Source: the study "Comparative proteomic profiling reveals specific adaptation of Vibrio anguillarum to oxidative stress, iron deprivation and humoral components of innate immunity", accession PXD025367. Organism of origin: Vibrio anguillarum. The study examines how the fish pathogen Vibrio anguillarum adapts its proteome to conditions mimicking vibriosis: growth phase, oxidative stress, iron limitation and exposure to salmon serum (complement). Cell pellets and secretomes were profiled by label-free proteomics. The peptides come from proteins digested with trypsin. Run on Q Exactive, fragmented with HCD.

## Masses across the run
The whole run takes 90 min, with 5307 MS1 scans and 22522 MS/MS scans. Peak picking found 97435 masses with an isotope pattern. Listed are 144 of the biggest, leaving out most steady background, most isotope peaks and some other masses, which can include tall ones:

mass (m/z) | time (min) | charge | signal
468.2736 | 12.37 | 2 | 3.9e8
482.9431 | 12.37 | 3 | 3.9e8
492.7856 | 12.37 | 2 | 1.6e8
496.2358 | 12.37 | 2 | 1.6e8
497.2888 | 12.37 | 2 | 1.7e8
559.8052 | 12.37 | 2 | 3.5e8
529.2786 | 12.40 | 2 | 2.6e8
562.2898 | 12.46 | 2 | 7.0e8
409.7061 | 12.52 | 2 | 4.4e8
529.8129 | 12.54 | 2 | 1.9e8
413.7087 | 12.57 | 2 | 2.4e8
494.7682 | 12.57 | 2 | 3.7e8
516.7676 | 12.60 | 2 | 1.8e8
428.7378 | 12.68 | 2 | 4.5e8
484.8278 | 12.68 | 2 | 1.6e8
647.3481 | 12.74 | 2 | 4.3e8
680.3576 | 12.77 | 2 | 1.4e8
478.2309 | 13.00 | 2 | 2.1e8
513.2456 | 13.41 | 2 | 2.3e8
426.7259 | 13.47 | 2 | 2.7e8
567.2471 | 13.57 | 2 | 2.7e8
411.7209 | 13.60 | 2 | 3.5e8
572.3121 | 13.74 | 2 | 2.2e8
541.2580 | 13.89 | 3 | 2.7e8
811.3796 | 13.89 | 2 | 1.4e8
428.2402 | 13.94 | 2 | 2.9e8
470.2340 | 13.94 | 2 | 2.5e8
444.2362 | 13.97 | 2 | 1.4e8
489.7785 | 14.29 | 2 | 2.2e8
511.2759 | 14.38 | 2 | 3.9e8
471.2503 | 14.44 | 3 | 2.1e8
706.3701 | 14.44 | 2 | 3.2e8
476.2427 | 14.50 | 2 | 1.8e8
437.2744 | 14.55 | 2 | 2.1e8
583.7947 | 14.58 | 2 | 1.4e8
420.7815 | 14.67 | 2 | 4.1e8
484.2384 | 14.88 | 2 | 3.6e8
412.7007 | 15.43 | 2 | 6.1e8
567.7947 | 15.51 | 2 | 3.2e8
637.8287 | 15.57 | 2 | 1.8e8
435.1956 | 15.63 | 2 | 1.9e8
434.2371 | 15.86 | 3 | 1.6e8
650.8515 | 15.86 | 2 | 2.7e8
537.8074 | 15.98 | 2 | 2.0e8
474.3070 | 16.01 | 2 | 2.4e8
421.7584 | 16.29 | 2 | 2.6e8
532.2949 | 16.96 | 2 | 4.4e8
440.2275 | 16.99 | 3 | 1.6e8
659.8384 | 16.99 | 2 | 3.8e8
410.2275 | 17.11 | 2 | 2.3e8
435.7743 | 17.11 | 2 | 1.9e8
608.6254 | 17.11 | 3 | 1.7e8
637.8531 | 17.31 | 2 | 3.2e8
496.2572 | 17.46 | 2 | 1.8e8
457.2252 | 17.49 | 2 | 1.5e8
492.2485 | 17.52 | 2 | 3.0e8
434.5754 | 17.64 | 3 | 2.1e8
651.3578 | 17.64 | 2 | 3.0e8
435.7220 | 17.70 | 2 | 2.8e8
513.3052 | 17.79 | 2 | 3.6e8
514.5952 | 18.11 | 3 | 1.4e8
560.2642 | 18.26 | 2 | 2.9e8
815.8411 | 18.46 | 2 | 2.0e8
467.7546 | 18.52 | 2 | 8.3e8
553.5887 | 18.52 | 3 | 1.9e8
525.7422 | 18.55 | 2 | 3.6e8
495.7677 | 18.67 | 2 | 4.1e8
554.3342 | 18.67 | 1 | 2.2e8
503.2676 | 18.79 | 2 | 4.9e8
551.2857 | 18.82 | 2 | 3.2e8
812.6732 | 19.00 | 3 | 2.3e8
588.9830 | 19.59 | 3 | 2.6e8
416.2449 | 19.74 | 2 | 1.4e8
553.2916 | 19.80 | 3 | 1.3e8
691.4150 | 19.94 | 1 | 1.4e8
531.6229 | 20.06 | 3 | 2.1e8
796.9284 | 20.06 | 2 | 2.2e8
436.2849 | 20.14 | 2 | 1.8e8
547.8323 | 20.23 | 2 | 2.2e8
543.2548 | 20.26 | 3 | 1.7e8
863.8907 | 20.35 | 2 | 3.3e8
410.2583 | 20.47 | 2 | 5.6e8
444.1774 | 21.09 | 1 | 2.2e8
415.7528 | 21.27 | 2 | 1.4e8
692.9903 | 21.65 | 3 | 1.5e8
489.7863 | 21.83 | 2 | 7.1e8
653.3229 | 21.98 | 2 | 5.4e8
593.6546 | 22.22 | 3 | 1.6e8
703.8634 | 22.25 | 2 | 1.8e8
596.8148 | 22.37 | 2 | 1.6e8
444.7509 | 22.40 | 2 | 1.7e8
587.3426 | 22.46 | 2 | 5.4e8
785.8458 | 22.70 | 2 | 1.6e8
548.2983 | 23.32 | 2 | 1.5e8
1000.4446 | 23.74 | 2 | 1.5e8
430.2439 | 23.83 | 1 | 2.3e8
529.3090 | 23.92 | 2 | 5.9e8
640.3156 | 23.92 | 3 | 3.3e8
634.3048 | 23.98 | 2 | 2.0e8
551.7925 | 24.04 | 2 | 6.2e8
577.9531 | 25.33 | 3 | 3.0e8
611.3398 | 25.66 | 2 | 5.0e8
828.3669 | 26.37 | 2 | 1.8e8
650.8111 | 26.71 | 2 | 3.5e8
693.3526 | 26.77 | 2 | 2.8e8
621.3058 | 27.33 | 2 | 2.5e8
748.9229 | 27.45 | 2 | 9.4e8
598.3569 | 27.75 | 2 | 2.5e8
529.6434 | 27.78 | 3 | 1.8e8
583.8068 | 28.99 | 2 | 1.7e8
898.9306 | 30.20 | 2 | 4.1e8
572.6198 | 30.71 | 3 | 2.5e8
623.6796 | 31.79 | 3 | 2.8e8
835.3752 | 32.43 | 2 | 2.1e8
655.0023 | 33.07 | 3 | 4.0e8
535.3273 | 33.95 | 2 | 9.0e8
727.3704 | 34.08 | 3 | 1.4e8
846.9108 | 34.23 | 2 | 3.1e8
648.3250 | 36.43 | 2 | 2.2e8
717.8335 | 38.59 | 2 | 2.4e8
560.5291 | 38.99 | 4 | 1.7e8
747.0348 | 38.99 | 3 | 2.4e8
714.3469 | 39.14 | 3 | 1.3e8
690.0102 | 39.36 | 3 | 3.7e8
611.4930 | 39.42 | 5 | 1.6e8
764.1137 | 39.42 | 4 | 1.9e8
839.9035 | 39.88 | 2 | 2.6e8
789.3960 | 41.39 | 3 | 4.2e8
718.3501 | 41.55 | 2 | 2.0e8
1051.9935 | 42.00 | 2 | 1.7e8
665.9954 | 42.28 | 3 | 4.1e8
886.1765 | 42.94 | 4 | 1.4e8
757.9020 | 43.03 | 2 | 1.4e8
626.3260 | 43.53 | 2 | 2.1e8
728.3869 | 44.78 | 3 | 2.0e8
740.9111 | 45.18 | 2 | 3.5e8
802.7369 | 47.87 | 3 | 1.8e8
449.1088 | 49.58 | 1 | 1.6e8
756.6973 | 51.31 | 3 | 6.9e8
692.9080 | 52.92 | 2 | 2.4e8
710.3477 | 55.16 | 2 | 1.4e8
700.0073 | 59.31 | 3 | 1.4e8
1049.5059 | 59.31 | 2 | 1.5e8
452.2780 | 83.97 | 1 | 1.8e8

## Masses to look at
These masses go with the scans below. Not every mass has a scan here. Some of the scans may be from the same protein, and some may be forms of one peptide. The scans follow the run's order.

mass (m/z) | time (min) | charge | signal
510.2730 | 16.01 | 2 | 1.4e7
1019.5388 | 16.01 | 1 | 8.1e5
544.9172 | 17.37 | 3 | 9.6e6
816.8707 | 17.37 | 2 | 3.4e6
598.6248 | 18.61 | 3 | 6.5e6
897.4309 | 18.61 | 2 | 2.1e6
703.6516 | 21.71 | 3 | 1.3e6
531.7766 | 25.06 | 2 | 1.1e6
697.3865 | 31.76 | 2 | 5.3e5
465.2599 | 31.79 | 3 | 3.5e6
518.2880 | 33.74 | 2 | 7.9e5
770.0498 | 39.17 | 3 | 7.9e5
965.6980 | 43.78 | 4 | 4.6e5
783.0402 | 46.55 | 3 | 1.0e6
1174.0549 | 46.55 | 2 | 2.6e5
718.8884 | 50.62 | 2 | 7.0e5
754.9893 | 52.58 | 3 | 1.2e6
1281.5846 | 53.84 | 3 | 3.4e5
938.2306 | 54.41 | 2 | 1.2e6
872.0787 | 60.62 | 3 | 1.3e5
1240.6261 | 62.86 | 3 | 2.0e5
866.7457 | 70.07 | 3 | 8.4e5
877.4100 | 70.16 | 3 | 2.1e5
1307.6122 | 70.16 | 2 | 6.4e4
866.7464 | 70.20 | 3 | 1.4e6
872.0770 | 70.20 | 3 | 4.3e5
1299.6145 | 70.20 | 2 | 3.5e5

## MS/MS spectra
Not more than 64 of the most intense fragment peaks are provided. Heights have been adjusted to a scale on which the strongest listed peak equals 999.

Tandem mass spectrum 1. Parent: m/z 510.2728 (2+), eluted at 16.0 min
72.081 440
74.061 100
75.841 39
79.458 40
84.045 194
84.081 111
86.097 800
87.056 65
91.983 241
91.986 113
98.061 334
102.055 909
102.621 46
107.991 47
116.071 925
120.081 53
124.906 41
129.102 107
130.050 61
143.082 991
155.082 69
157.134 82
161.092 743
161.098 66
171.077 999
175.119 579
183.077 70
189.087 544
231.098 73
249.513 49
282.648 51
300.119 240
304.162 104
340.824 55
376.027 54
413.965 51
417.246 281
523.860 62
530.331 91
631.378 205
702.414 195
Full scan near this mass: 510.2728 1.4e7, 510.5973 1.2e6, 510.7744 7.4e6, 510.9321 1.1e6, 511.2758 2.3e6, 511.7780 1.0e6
Suggested sequence: STEATLLER
Probability correct: 0.99
Peak labels:
- immonium T, 74.061
- immonium E-H2O, 84.045
- immonium L/I, 86.097
- immonium E, 102.055
- a2, 161.092
- b2-H2O, 171.077
- y1, 175.119
- b2, 189.087
- int TE, 231.098
- b3-H2O, 300.119
- y2, 304.162
- y3, 417.246
- y4, 530.331
- y5, 631.378
- y6, 702.414

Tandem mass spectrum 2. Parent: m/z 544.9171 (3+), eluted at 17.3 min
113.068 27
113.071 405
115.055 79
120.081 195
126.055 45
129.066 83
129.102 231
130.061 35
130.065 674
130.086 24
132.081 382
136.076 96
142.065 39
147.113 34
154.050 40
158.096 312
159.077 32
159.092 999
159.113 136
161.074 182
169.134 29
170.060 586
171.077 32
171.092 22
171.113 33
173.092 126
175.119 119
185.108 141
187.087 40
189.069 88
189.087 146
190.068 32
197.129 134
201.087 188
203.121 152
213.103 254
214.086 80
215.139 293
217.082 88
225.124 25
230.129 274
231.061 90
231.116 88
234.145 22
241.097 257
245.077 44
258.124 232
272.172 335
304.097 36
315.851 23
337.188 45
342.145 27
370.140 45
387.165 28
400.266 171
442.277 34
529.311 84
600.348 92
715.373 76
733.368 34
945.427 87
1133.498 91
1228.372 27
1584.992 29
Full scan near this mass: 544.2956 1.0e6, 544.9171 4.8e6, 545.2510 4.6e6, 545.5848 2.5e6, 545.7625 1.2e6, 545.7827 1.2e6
Suggested sequence: WAEIGMDDDAEKPR
Probability correct: 0.99
Peak labels:
- immonium W, 159.092
- y1, 175.119
- a2, 230.129
- b2, 258.124
- y2, 272.172
- int GMD, 304.097
- b3, 387.165
- y3, 400.266
- y4, 529.311
- y5, 600.348
- y6, 715.373
- y8, 945.427
- y10, 1133.498

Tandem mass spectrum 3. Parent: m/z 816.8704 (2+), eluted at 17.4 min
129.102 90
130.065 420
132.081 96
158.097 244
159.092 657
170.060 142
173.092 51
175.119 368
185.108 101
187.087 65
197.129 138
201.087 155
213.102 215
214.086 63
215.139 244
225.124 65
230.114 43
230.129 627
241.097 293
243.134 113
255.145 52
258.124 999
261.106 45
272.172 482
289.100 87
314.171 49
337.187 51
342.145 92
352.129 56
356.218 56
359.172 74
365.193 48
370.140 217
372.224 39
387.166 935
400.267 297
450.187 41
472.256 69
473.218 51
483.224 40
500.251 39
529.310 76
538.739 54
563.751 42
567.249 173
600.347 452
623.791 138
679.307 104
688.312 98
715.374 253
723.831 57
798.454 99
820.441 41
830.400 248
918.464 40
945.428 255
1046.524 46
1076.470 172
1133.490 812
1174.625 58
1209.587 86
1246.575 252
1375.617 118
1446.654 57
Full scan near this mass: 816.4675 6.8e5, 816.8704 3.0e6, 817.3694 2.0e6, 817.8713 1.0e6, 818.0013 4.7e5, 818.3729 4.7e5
The same neutral mass as scan 2, at another charge and at about the same time. Recurring here: that scan's y1, y2, y3, y4, y5, y6, y8 and y10.
Suggested sequence: WAEIGMDDDAEKPR
Probability correct: 0.99
Peak labels:
- immonium W, 159.092
- int AE-CO, 173.092
- y1, 175.119
- int AE, 201.087
- int EI-CO, 215.139
- int EI-H2O, 225.124
- a2, 230.129
- int EI, 243.134
- y2-NH3, 255.145
- b2, 258.124
- y2, 272.172
- int AEI, 314.171
- a3, 359.172
- b3, 387.166
- y3, 400.267
- a4, 472.256
- y8++, 473.218
- b4, 500.251
- y4, 529.310
- y9++, 538.739
- y10++, 567.249
- y5, 600.347
- y11++, 623.791
- y12-H2O++, 679.307
- b6, 688.312
- y6, 715.374
- y13++, 723.831
- y7, 830.400
- y8, 945.428
- y9, 1076.470
- y10, 1133.490
- y11, 1246.575
- y12, 1375.617
- y13, 1446.654

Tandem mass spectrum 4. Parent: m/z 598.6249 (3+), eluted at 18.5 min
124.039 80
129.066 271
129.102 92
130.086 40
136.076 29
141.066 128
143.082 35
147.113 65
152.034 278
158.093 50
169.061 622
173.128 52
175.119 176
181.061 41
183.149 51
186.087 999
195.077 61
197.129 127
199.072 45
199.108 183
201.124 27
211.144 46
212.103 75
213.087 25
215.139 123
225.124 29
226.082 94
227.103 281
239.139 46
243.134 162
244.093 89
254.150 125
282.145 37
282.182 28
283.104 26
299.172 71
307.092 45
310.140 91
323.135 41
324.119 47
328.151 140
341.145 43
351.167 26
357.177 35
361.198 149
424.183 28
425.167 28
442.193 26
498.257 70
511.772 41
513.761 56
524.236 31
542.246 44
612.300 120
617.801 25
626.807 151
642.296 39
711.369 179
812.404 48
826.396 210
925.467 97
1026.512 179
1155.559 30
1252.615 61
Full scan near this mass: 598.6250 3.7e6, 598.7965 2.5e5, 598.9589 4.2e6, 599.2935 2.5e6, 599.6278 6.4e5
Suggested sequence: GQIENPETVDVNHWR
Probability correct: 0.99
Peak labels:
- a2, 158.093
- b2-NH3, 169.061
- int TV-CO, 173.128
- y1, 175.119
- b2, 186.087
- int PE-CO, 199.108
- int TV, 201.124
- int NP, 212.103
- int IE-CO, 215.139
- int IE-H2O, 225.124
- int EN-H2O, 226.082
- int PE, 227.103
- int IE, 243.134
- int EN, 244.093
- b3-NH3, 282.145
- b3, 299.172
- int PET-H2O, 310.140
- int ENP-H2O, 323.135
- int PET, 328.151
- int ENP, 341.145
- int IEN, 357.177
- y2, 361.198
- int NPET, 442.193
- y3, 498.257
- y8++, 513.761
- int PETVD, 542.246
- y4, 612.300
- y10-H2O++, 617.801
- y10++, 626.807
- y5, 711.369
- y6, 826.396
- y7, 925.467
- y8, 1026.512
- y9, 1155.559
- y10, 1252.615

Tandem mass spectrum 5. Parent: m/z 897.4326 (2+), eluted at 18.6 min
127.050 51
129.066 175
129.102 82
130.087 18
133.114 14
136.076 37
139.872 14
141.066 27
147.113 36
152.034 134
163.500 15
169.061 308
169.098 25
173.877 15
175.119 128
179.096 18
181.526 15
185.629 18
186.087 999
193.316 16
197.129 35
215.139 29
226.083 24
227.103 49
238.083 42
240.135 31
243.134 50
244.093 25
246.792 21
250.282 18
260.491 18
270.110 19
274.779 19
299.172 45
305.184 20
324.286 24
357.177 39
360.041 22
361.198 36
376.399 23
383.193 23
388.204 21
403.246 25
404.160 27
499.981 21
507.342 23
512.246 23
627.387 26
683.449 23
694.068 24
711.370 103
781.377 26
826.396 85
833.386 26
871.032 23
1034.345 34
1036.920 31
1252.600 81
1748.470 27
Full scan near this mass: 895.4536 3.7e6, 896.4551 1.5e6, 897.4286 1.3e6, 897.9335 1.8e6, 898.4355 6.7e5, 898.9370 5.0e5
The same neutral mass as scan 4, in a different charge state and at about the same time. The peaks in common include that scan's b2, b3, y1, y2, y5, y6 and y10.
Suggested sequence: GQIENPETVDVNHWR
Probability correct: 0.99
Peak labels:
- b2-NH3, 169.061
- y1, 175.119
- b2, 186.087
- int IE-CO, 215.139
- int EN-H2O, 226.083
- int PE, 227.103
- int IE, 243.134
- int EN, 244.093
- b3, 299.172
- int IEN, 357.177
- y2, 361.198
- y5, 711.370
- y6, 826.396
- y10, 1252.600

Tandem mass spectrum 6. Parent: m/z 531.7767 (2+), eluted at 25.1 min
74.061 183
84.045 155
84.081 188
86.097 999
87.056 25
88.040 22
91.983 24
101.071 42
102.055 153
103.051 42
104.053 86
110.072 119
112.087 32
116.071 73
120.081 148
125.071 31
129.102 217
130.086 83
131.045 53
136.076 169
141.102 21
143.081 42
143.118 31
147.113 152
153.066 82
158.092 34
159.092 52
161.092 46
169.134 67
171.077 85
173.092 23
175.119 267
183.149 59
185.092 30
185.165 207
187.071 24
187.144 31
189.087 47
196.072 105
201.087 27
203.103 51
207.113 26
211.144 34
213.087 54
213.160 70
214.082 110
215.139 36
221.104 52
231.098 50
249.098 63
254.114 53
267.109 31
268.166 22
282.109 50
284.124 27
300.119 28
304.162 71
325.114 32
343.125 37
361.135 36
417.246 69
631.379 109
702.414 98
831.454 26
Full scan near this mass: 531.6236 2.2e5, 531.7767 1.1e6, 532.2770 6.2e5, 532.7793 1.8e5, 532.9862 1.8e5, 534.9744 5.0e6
Relative to scan 1, the neutral mass is about 43.01 Da heavier. The peaks in common include that scan's y1, y2, y3, y5 and y6.
Suggested sequence: [+43.0058]-STEATLLER
Probability correct: 0.85
Other possibilities: anything else (prob. 0.15)
Peak labels:
- immonium T, 74.061
- immonium E-H2O, 84.045
- immonium L/I, 86.097
- immonium E, 102.055
- a1, 103.051
- immonium R-NH3, 112.087
- b1, 131.045
- y1-NH3, 158.092
- y1, 175.119
- b2-H2O, 214.082
- y2, 304.162
- b3-H2O, 343.125
- b3, 361.135
- y3, 417.246
- y5, 631.379
- y6, 702.414
- y7, 831.454

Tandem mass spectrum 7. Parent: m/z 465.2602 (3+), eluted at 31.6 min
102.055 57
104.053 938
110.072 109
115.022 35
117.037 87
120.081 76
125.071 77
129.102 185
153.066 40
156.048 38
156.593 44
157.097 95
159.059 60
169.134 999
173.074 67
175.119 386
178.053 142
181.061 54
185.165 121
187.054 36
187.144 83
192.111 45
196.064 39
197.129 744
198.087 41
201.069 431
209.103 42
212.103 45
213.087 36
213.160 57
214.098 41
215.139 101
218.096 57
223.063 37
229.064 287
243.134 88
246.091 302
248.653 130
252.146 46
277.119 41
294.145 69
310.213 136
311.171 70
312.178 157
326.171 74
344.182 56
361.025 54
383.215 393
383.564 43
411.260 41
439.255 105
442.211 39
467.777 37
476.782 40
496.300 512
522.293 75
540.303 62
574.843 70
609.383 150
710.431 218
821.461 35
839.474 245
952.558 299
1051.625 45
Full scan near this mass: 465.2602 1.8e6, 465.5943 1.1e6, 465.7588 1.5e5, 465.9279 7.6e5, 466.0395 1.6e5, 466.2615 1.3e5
Suggested sequence: MNPVIETILAHR
Probability correct: 0.99
Peak labels:
- immonium E, 102.055
- immonium M, 104.053
- immonium H, 110.072
- y2++, 156.593
- int PV-CO, 169.134
- y1, 175.119
- int VI-CO, 185.165
- int TI-CO, 187.144
- y3++, 192.111
- int PV, 197.129
- int AH, 209.103
- int NP, 212.103
- int VI, 213.160
- int TI, 215.139
- a2, 218.096
- b2-NH3, 229.064
- int IE, 243.134
- b2, 246.091
- y4++, 248.653
- int PVI, 310.213
- int NPV, 311.171
- y2, 312.178
- int IET-H2O, 326.171
- int IET, 344.182
- y3, 383.215
- y10+++, 383.564
- int PVIE, 439.255
- b4, 442.211
- y8-H2O++, 467.777
- y8++, 476.782
- y4, 496.300
- int PVIET, 540.303
- y10++, 574.843
- y5, 609.383
- y6, 710.431
- y7-H2O, 821.461
- y7, 839.474
- y8, 952.558
- y9, 1051.625

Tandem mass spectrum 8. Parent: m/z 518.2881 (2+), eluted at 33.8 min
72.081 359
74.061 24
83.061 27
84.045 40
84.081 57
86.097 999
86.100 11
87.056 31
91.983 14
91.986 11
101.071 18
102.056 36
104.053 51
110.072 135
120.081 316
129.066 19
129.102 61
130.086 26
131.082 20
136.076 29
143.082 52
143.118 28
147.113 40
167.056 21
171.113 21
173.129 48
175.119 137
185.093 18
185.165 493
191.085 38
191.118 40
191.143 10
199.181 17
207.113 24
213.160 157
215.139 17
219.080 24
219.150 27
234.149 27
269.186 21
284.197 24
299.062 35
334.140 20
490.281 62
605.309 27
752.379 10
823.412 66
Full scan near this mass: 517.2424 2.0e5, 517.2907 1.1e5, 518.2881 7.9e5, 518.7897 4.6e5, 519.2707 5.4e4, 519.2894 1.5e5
Suggested sequence: LVAFDLAMR
Probability correct: 0.99
Peak labels:
- immonium V, 72.081
- immonium L/I, 86.097
- immonium M, 104.053
- immonium F, 120.081
- int VA-CO, 143.118
- int VA, 171.113
- y1, 175.119
- a2, 185.165
- b2, 213.160
- b3, 284.197
- int AFD, 334.140
- y4, 490.281
- y5, 605.309
- y6, 752.379
- y7, 823.412

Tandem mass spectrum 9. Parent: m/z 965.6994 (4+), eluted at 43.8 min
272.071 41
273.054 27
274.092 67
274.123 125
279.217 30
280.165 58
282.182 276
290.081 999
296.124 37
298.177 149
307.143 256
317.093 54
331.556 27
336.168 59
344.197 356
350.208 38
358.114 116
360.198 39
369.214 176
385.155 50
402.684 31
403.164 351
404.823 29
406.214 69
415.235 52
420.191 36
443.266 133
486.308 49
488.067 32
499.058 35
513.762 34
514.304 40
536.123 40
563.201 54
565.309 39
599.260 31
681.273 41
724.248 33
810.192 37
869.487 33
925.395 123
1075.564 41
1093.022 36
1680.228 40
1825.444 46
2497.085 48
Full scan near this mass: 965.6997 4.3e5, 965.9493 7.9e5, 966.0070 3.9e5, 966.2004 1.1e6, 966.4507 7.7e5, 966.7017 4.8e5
Suggested sequence: C[+57.0215]ELC[+57.0215]SSESPLAPFVVAPHTMVTVDHAVMLC[+57.0215]DVC[+57.0215]K
Probability correct: 0.60
Other possibilities: anything else (prob. 0.40)
Peak labels:
- b2-H2O, 272.071
- int LC[+57.0215], 274.123
- int SPL-H2O, 280.165
- int PLA, 282.182
- b2, 290.081
- int SPL, 298.177
- y2, 307.143
- int PHT, 336.168
- int PFV, 344.197
- int SPLA, 369.214
- b3-H2O, 385.155
- b3, 403.164
- y3, 406.214
- int APFV, 415.235
- int PFVV, 443.266
- int PFVVA, 514.304
- b4, 563.201
- y5, 681.273
- y7, 925.395

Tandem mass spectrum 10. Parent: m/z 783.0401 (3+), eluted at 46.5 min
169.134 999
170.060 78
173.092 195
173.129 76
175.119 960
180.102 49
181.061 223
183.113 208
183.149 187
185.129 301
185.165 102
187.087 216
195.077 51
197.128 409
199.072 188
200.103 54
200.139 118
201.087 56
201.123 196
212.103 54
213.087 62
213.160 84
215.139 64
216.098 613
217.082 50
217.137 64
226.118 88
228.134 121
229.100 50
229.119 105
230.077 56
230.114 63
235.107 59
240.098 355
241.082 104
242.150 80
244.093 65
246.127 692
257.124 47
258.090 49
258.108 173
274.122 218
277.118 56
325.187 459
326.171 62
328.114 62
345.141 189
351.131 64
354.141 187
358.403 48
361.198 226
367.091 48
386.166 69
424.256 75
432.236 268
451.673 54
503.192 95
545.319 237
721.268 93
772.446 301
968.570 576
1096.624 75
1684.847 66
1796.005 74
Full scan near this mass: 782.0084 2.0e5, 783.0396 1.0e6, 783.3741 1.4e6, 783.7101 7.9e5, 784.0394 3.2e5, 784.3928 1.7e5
Suggested sequence: C[+57.0215]LNDSMWSQEQPVQVLAWR
Probability correct: 0.99
Peak labels:
- y1, 175.119
- a2, 246.127
- b2, 274.122
- int QPV, 325.187
- int SQE, 345.141
- y2, 361.198
- int QEQ, 386.166
- int PVQV, 424.256
- y3, 432.236
- b4, 503.192
- y4, 545.319
- b6, 721.268
- y6, 772.446
- y8, 968.570
- y9, 1096.624

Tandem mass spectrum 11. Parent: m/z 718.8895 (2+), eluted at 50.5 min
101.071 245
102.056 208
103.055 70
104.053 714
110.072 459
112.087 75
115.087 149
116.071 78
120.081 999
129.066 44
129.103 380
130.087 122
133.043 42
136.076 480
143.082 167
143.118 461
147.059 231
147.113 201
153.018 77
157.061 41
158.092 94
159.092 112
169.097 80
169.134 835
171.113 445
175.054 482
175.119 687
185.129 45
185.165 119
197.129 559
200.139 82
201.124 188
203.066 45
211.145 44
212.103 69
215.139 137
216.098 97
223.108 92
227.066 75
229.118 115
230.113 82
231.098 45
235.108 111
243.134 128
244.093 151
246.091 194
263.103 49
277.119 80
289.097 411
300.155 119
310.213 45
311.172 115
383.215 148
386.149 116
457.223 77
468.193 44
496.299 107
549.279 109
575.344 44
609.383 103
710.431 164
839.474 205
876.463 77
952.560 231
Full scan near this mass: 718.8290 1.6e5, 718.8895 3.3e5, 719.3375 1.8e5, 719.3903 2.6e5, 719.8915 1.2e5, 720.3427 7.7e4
Against scan 7, the neutral mass is about 43.01 Da heavier. Recurring here: that scan's y1, y3, y4, y5, y6, y7 and y8. Moved by the same mass: that scan's b2 to 289.097.
Suggested sequence: [+43.0058]-MNPVIETILAHR
Probability correct: 0.80
Other possibilities: anything else (prob. 0.20)
Peak labels:
- immonium E, 102.056
- immonium M, 104.053
- immonium H, 110.072
- immonium R-NH3, 112.087
- a1, 147.059
- y1-NH3, 158.092
- b1, 175.054
- y1, 175.119
- b2, 289.097
- int PVI, 310.213
- int NPV, 311.172
- y3, 383.215
- b3, 386.149
- b4-NH3, 468.193
- y4, 496.299
- y5, 609.383
- y6, 710.431
- y7, 839.474
- y8, 952.560

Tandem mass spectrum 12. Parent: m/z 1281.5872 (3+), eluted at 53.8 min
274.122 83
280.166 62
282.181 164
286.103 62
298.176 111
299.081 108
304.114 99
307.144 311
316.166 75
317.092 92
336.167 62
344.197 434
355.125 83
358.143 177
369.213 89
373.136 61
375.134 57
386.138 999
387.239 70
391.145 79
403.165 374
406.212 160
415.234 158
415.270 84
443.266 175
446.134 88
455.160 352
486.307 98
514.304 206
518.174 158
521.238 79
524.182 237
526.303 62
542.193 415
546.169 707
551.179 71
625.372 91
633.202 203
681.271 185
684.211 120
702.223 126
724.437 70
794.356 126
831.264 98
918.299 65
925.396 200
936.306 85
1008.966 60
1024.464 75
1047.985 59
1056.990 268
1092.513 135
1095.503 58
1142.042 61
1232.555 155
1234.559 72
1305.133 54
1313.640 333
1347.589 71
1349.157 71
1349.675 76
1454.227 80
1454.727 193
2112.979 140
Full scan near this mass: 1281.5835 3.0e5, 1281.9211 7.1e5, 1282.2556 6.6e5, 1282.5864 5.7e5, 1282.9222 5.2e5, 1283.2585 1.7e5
Suggested sequence: C[+39.9949]ELC[+57.0215]SSESPLAPFVVAPHTMVTVDHAVMLC[+57.0215]DVC[+57.0215]K
Probability correct: 0.70
Other possibilities: anything else (prob. 0.30)
Peak labels:
- int LC[+57.0215], 274.122
- int SPL-H2O, 280.166
- int PLA, 282.181
- int SSE-H2O, 286.103
- int SPL, 298.176
- int SSE, 304.114
- y2, 307.144
- int APF, 316.166
- int PHT, 336.167
- int PFV, 344.197
- a3, 358.143
- int SPLA, 369.213
- int C[+57.0215]DV, 375.134
- b3, 386.138
- int SSES, 391.145
- int ELC[+57.0215], 403.165
- y3, 406.212
- int APFV, 415.234
- int PFVV, 443.266
- int PFVVA, 514.304
- a4, 518.174
- y4, 521.238
- int PLAPF, 526.303
- b4, 546.169
- int PLAPFV, 625.372
- b5, 633.202
- y5, 681.271
- b6-H2O, 702.223
- y6, 794.356
- b7-H2O, 831.264
- b8-H2O, 918.299
- y7, 925.396
- b8, 936.306
- y8, 1024.464
- y18-H2O++, 1047.985
- y18++, 1056.990
- y19++, 1092.513
- y9, 1095.503
- y20++, 1142.042
- y10, 1232.555
- y23-NH3++, 1305.133
- y23++, 1313.640
- y11, 1347.589
- y24++, 1349.157
- y26++, 1454.227
- y26++ 13C, 1454.727
- y18, 2112.979

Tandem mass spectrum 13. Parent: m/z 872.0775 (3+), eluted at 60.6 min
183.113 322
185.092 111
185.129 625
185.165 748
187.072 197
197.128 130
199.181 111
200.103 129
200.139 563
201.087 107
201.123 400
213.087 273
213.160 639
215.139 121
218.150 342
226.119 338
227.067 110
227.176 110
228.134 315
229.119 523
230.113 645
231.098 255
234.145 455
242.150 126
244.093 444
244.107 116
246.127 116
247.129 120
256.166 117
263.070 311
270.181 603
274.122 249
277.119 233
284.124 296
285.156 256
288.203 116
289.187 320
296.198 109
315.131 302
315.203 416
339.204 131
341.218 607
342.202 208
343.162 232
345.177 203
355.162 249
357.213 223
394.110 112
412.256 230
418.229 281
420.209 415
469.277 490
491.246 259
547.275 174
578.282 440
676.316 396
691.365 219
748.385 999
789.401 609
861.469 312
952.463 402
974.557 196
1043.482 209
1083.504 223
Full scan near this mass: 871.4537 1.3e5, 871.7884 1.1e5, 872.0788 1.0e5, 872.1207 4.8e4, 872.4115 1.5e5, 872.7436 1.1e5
Suggested sequence: LAATEGWAQDLLDM[+15.9949]MYLEEEAAK
Probability correct: 0.95
Peak labels:
- b2, 185.129
- y2-H2O, 200.139
- y2-NH3, 201.123
- y2, 218.150
- b3, 256.166
- y3, 289.187
- int AQD, 315.131
- b4-H2O, 339.204
- int DLL, 342.202
- b4, 357.213
- int DM[+15.9949]M, 394.110
- y4, 418.229
- y5, 547.275
- y6, 676.316
- y7, 789.401
- y8, 952.463
- b10, 1043.482
- y9, 1083.504

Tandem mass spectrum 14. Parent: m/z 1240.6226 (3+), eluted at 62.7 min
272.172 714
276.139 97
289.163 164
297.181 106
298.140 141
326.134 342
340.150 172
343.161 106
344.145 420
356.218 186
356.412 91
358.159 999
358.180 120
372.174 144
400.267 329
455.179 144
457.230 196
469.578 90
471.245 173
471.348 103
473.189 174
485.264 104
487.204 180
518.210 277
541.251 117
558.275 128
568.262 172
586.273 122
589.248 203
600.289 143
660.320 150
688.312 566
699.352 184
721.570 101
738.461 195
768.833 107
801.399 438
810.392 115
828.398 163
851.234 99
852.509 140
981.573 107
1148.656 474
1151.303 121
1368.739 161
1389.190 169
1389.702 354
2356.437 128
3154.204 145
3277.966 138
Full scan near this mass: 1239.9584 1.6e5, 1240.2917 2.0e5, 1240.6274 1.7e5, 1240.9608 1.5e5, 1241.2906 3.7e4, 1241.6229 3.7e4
Suggested sequence: EVDELLELPPYC[+57.0215]AVLFGMC[+57.0215]LGYPAQNPQLKPR with an M+2 precursor
Probability correct: 0.90
Peak labels:
- y2, 272.172
- b3-H2O, 326.134
- int DEL-H2O, 340.150
- b3, 344.145
- int ELL, 356.218
- int DEL, 358.159
- y3, 400.267
- b4-H2O, 455.179
- int VDEL, 457.230
- int DELL, 471.245
- b4, 473.189
- int ELLE, 485.264
- int PPYC[+57.0215], 518.210
- a5, 558.275
- b5-H2O, 568.262
- b5, 586.273
- int PPYC[+57.0215]A, 589.248
- int PPYC[+57.0215]AV, 688.312
- b6, 699.352
- y6, 738.461
- b7-H2O, 810.392
- b7, 828.398
- y7, 852.509
- y10, 1148.656
- y12, 1368.739
- y24++, 1389.190
- y24++ 13C, 1389.702

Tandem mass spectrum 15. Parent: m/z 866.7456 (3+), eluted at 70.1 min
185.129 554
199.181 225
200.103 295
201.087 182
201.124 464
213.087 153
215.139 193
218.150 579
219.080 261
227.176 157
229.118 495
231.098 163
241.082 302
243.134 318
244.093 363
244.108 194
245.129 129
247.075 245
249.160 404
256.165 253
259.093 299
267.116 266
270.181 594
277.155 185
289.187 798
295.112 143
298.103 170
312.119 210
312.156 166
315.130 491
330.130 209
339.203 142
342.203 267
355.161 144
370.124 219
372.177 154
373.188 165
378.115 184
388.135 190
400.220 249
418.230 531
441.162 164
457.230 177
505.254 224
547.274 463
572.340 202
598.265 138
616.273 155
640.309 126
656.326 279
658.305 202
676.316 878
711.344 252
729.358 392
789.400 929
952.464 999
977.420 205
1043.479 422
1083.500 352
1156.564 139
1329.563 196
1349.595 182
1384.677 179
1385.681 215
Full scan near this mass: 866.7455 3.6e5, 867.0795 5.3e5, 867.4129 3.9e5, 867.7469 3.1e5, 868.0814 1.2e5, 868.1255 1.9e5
Relative to scan 13, this peptide measures about 16.00 Da lighter. The peaks in common include scan 13's y2, y3, y4, y5, y6, y7, y8 and y9.
Suggested sequence: LAATEGWAQDLLDMMYLEEEAAK
Probability correct: 0.99
Peak labels:
- b2, 185.129
- int LL-CO, 199.181
- int AQ, 200.103
- int EA, 201.087
- y2-NH3, 201.124
- int TE-H2O, 213.087
- int LE-CO, 215.139
- y2, 218.150
- int DM-CO, 219.080
- int LL, 227.176
- int DL, 229.118
- int TE, 231.098
- int EE-H2O, 241.082
- int LE, 243.134
- int QD, 244.093
- int GW, 244.108
- int DM, 247.075
- int YL-CO, 249.160
- b3, 256.165
- int EE, 259.093
- int MY-CO, 267.116
- int YL, 277.155
- y3, 289.187
- int MY, 295.112
- int EEA-H2O, 312.119
- int AQD, 315.130
- int EEA, 330.130
- b4-H2O, 339.203
- int DLL, 342.203
- int EEE-H2O, 370.124
- int LEE, 372.177
- int DMM, 378.115
- int EEE, 388.135
- y4-H2O, 400.220
- y4, 418.230
- int DLLD, 457.230
- y5, 547.274
- y6-H2O, 658.305
- y6, 676.316
- b7-H2O, 711.344
- b7, 729.358
- y7, 789.400
- y8, 952.464
- b10, 1043.479
- y9, 1083.500
- b11, 1156.564
- y11, 1329.563
- b13, 1384.677
- b13 13C, 1385.681

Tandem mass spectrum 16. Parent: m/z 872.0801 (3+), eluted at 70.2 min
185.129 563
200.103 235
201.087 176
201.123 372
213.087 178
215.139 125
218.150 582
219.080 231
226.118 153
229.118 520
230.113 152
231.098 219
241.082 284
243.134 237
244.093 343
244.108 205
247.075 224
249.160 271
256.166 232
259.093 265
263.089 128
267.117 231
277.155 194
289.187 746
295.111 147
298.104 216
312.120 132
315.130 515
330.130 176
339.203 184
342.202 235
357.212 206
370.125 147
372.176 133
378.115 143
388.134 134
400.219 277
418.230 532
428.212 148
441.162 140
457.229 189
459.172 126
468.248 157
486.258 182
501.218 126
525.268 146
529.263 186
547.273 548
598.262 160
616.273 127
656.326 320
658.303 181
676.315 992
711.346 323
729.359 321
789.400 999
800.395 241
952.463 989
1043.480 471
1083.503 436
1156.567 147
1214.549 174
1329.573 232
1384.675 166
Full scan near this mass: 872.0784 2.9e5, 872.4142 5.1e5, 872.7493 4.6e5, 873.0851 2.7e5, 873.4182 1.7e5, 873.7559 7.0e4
The same precursor as scan 13, but 10 min later. The peaks in common include scan 13's y2, y3, y4, y5, y6, y7, y8 and y9.
Suggested sequence: LAATEGWAQDLLDM[+15.9949]MYLEEEAAK
Probability correct: 0.90
Peak labels:
- b2, 185.129
- int AQ, 200.103
- int EA, 201.087
- y2-NH3, 201.123
- int TE-H2O, 213.087
- int LE-CO, 215.139
- y2, 218.150
- int DL, 229.118
- int TE, 231.098
- int EE-H2O, 241.082
- int LE, 243.134
- int QD, 244.093
- int GW, 244.108
- int YL-CO, 249.160
- b3, 256.166
- int EE, 259.093
- int MY-CO, 267.117
- int YL, 277.155
- y3, 289.187
- int MY, 295.111
- int EEA-H2O, 312.120
- int AQD, 315.130
- int EEA, 330.130
- b4-H2O, 339.203
- int DLL, 342.202
- b4, 357.212
- int EEE-H2O, 370.125
- int LEE, 372.176
- int EEE, 388.134
- y4-H2O, 400.219
- y4, 418.230
- int AQDL, 428.212
- int DLLD, 457.229
- int EEEA, 459.172
- b5-H2O, 468.248
- b5, 486.258
- int LEEE, 501.218
- b6-H2O, 525.268
- y5-H2O, 529.263
- y5, 547.273
- y6-H2O, 658.303
- y6, 676.315
- b7-H2O, 711.346
- b7, 729.359
- y7, 789.400
- b8, 800.395
- y8, 952.463
- b10, 1043.480
- y9, 1083.503
- b11, 1156.567
- b13, 1384.675

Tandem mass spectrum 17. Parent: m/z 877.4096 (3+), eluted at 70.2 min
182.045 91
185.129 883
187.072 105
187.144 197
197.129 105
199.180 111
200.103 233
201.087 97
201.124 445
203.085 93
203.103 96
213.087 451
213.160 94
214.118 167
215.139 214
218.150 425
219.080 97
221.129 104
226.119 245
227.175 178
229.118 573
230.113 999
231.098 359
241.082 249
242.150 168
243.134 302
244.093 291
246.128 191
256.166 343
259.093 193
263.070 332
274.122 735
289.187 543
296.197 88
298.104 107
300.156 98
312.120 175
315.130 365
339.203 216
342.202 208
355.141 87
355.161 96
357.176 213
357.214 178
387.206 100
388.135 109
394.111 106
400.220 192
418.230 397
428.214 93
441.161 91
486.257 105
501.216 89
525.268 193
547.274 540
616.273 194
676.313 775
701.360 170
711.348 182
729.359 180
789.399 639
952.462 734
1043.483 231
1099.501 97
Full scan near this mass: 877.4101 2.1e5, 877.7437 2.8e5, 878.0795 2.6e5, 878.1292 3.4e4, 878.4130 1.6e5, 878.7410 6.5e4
Relative to scan 16, this peptide measures about 15.99 Da heavier. Recurring here: scan 16's b10, y2, y3, y4, y5, y6, y7 and y8. Moved by the same mass: that scan's y9 to 1099.501.
Suggested sequence: LAATEGWAQDLLDM[+15.9949]M[+15.9949]YLEEEAAK
Probability correct: 0.99
Peak labels:
- b2, 185.129
- int EG, 187.072
- int LL-CO, 199.180
- int AQ, 200.103
- int EA, 201.087
- y2-NH3, 201.124
- int TE-CO, 203.103
- int TE-H2O, 213.087
- int LE-CO, 215.139
- y2, 218.150
- int LL, 227.175
- int DL, 229.118
- int TE, 231.098
- int EE-H2O, 241.082
- int LE, 243.134
- int QD, 244.093
- b3, 256.166
- int EE, 259.093
- int DM[+15.9949], 263.070
- y3, 289.187
- int AQD, 315.130
- b4-H2O, 339.203
- int DLL, 342.202
- int QDL, 357.176
- b4, 357.214
- int EEE, 388.135
- y4-H2O, 400.220
- y4, 418.230
- int AQDL, 428.214
- b5, 486.257
- int LEEE, 501.216
- b6-H2O, 525.268
- y5, 547.274
- y6, 676.313
- a7, 701.360
- b7-H2O, 711.348
- b7, 729.359
- y7, 789.399
- y8, 952.462
- b10, 1043.483
- y9, 1099.501

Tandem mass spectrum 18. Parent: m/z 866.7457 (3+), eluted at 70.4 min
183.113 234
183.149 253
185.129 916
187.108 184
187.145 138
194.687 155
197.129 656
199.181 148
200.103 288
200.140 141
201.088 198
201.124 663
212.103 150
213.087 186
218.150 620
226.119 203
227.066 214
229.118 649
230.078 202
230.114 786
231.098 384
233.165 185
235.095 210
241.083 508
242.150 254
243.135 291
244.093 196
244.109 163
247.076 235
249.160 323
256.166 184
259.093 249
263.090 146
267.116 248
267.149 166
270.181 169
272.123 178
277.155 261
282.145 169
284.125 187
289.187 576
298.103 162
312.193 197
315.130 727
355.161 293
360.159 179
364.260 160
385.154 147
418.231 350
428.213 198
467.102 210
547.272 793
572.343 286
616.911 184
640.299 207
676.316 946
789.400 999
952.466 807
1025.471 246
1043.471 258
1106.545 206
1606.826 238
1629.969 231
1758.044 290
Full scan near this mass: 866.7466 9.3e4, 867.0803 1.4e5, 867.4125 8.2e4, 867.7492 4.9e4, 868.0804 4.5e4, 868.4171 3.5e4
The same precursor as scan 15 and at about the same time. Shared peaks include scan 15's b10, y2, y3, y4, y5, y6, y7 and y8.
Suggested sequence: LAATEGWAQDLLDMMYLEEEAAK
Probability correct: 0.90
Peak labels:
- b2, 185.129
- y2-H2O, 200.140
- y2-NH3, 201.124
- y2, 218.150
- b3, 256.166
- int EAA, 272.123
- y3, 289.187
- int AQD, 315.130
- int LDM, 360.159
- y4, 418.231
- int AQDL, 428.213
- y5, 547.272
- y6, 676.316
- y7, 789.400
- y8, 952.466
- b10-H2O, 1025.471
- b10, 1043.471

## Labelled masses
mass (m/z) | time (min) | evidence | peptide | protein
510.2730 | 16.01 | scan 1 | STEATLLER | Alkylphosphonate utilization protein (A0A241PK00)
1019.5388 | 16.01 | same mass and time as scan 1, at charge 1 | STEATLLER | Alkylphosphonate utilization protein (A0A241PK00)
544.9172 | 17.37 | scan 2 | WAEIGMDDDAEKPR | Alkylphosphonate utilization protein (A0A241PK00)
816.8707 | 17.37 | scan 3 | WAEIGMDDDAEKPR | Alkylphosphonate utilization protein (A0A241PK00)
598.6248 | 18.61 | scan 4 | GQIENPETVDVNHWR | Alkylphosphonate utilization protein (A0A241PK00)
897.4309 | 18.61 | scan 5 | GQIENPETVDVNHWR | Alkylphosphonate utilization protein (A0A241PK00)
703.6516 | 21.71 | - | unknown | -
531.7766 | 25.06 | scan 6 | [+43.0058]-STEATLLER | Alkylphosphonate utilization protein (A0A241PK00)
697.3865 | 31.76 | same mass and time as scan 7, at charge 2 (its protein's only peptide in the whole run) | MNPVIETILAHR | Oxygen-insensitive NADPH nitroreductase (A0AAW4BF57) (rests on one peptide)
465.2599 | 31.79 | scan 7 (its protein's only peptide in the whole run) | MNPVIETILAHR | Oxygen-insensitive NADPH nitroreductase (A0AAW4BF57) (rests on one peptide)
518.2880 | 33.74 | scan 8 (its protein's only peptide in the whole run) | LVAFDLAMR | astE (rests on one peptide)
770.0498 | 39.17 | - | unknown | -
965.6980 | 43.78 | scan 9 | C[+57.0215]ELC[+57.0215]SSESPLAPFVVAPHTMVTVDHAVMLC[+57.0215]DVC[+57.0215]K (uncertain) | Alkylphosphonate utilization protein (A0A241PK00), if the peptide is right
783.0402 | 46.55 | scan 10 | C[+57.0215]LNDSMWSQEQPVQVLAWR | Alkylphosphonate utilization protein (A0A241PK00)
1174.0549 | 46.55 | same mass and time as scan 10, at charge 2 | C[+57.0215]LNDSMWSQEQPVQVLAWR | Alkylphosphonate utilization protein (A0A241PK00)
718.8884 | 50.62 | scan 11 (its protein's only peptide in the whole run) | [+43.0058]-MNPVIETILAHR (uncertain) | Oxygen-insensitive NADPH nitroreductase (A0AAW4BF57), if the peptide is right (rests on one peptide)
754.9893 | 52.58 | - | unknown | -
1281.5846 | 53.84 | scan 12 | C[+39.9949]ELC[+57.0215]SSESPLAPFVVAPHTMVTVDHAVMLC[+57.0215]DVC[+57.0215]K (uncertain) | Alkylphosphonate utilization protein (A0A241PK00), if the peptide is right
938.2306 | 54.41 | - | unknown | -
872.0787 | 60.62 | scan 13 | LAATEGWAQDLLDM[+15.9949]MYLEEEAAK | Alkylphosphonate utilization protein (A0A241PK00)
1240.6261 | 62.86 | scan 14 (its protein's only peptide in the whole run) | EVDELLELPPYC[+57.0215]AVLFGMC[+57.0215]LGYPAQNPQLKPR with an M+2 precursor | Oxygen-insensitive NADPH nitroreductase (A0AAW4BF57) (rests on one peptide)
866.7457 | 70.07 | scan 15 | LAATEGWAQDLLDMMYLEEEAAK | Alkylphosphonate utilization protein (A0A241PK00)
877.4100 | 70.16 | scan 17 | LAATEGWAQDLLDM[+15.9949]M[+15.9949]YLEEEAAK | Alkylphosphonate utilization protein (A0A241PK00)
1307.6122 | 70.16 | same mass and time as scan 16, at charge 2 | LAATEGWAQDLLDM[+15.9949]MYLEEEAAK | Alkylphosphonate utilization protein (A0A241PK00)
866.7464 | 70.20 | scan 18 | LAATEGWAQDLLDMMYLEEEAAK | Alkylphosphonate utilization protein (A0A241PK00)
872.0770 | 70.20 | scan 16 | LAATEGWAQDLLDM[+15.9949]MYLEEEAAK | Alkylphosphonate utilization protein (A0A241PK00)
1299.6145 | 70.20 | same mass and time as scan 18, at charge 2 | LAATEGWAQDLLDMMYLEEEAAK | Alkylphosphonate utilization protein (A0A241PK00)

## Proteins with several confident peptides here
- Scans 1, 2, 3, 4, 5, 6, 10, 13, 15, 16, 17 and 18: 5 peptides of Alkylphosphonate utilization protein (EAY07_17485, A0A241PK00). These scans cover residues 5-13, 52-85 and 90-126 of its 191 residues. Scans 9 and 12 may belong here too.
- Scans 7 and 14: 2 peptides of Oxygen-insensitive NADPH nitroreductase (ERJ77_16075, A0AAW4BF57). These scans cover residues 1-12 and 138-169 of its 240 residues. Scan 11 may belong here too.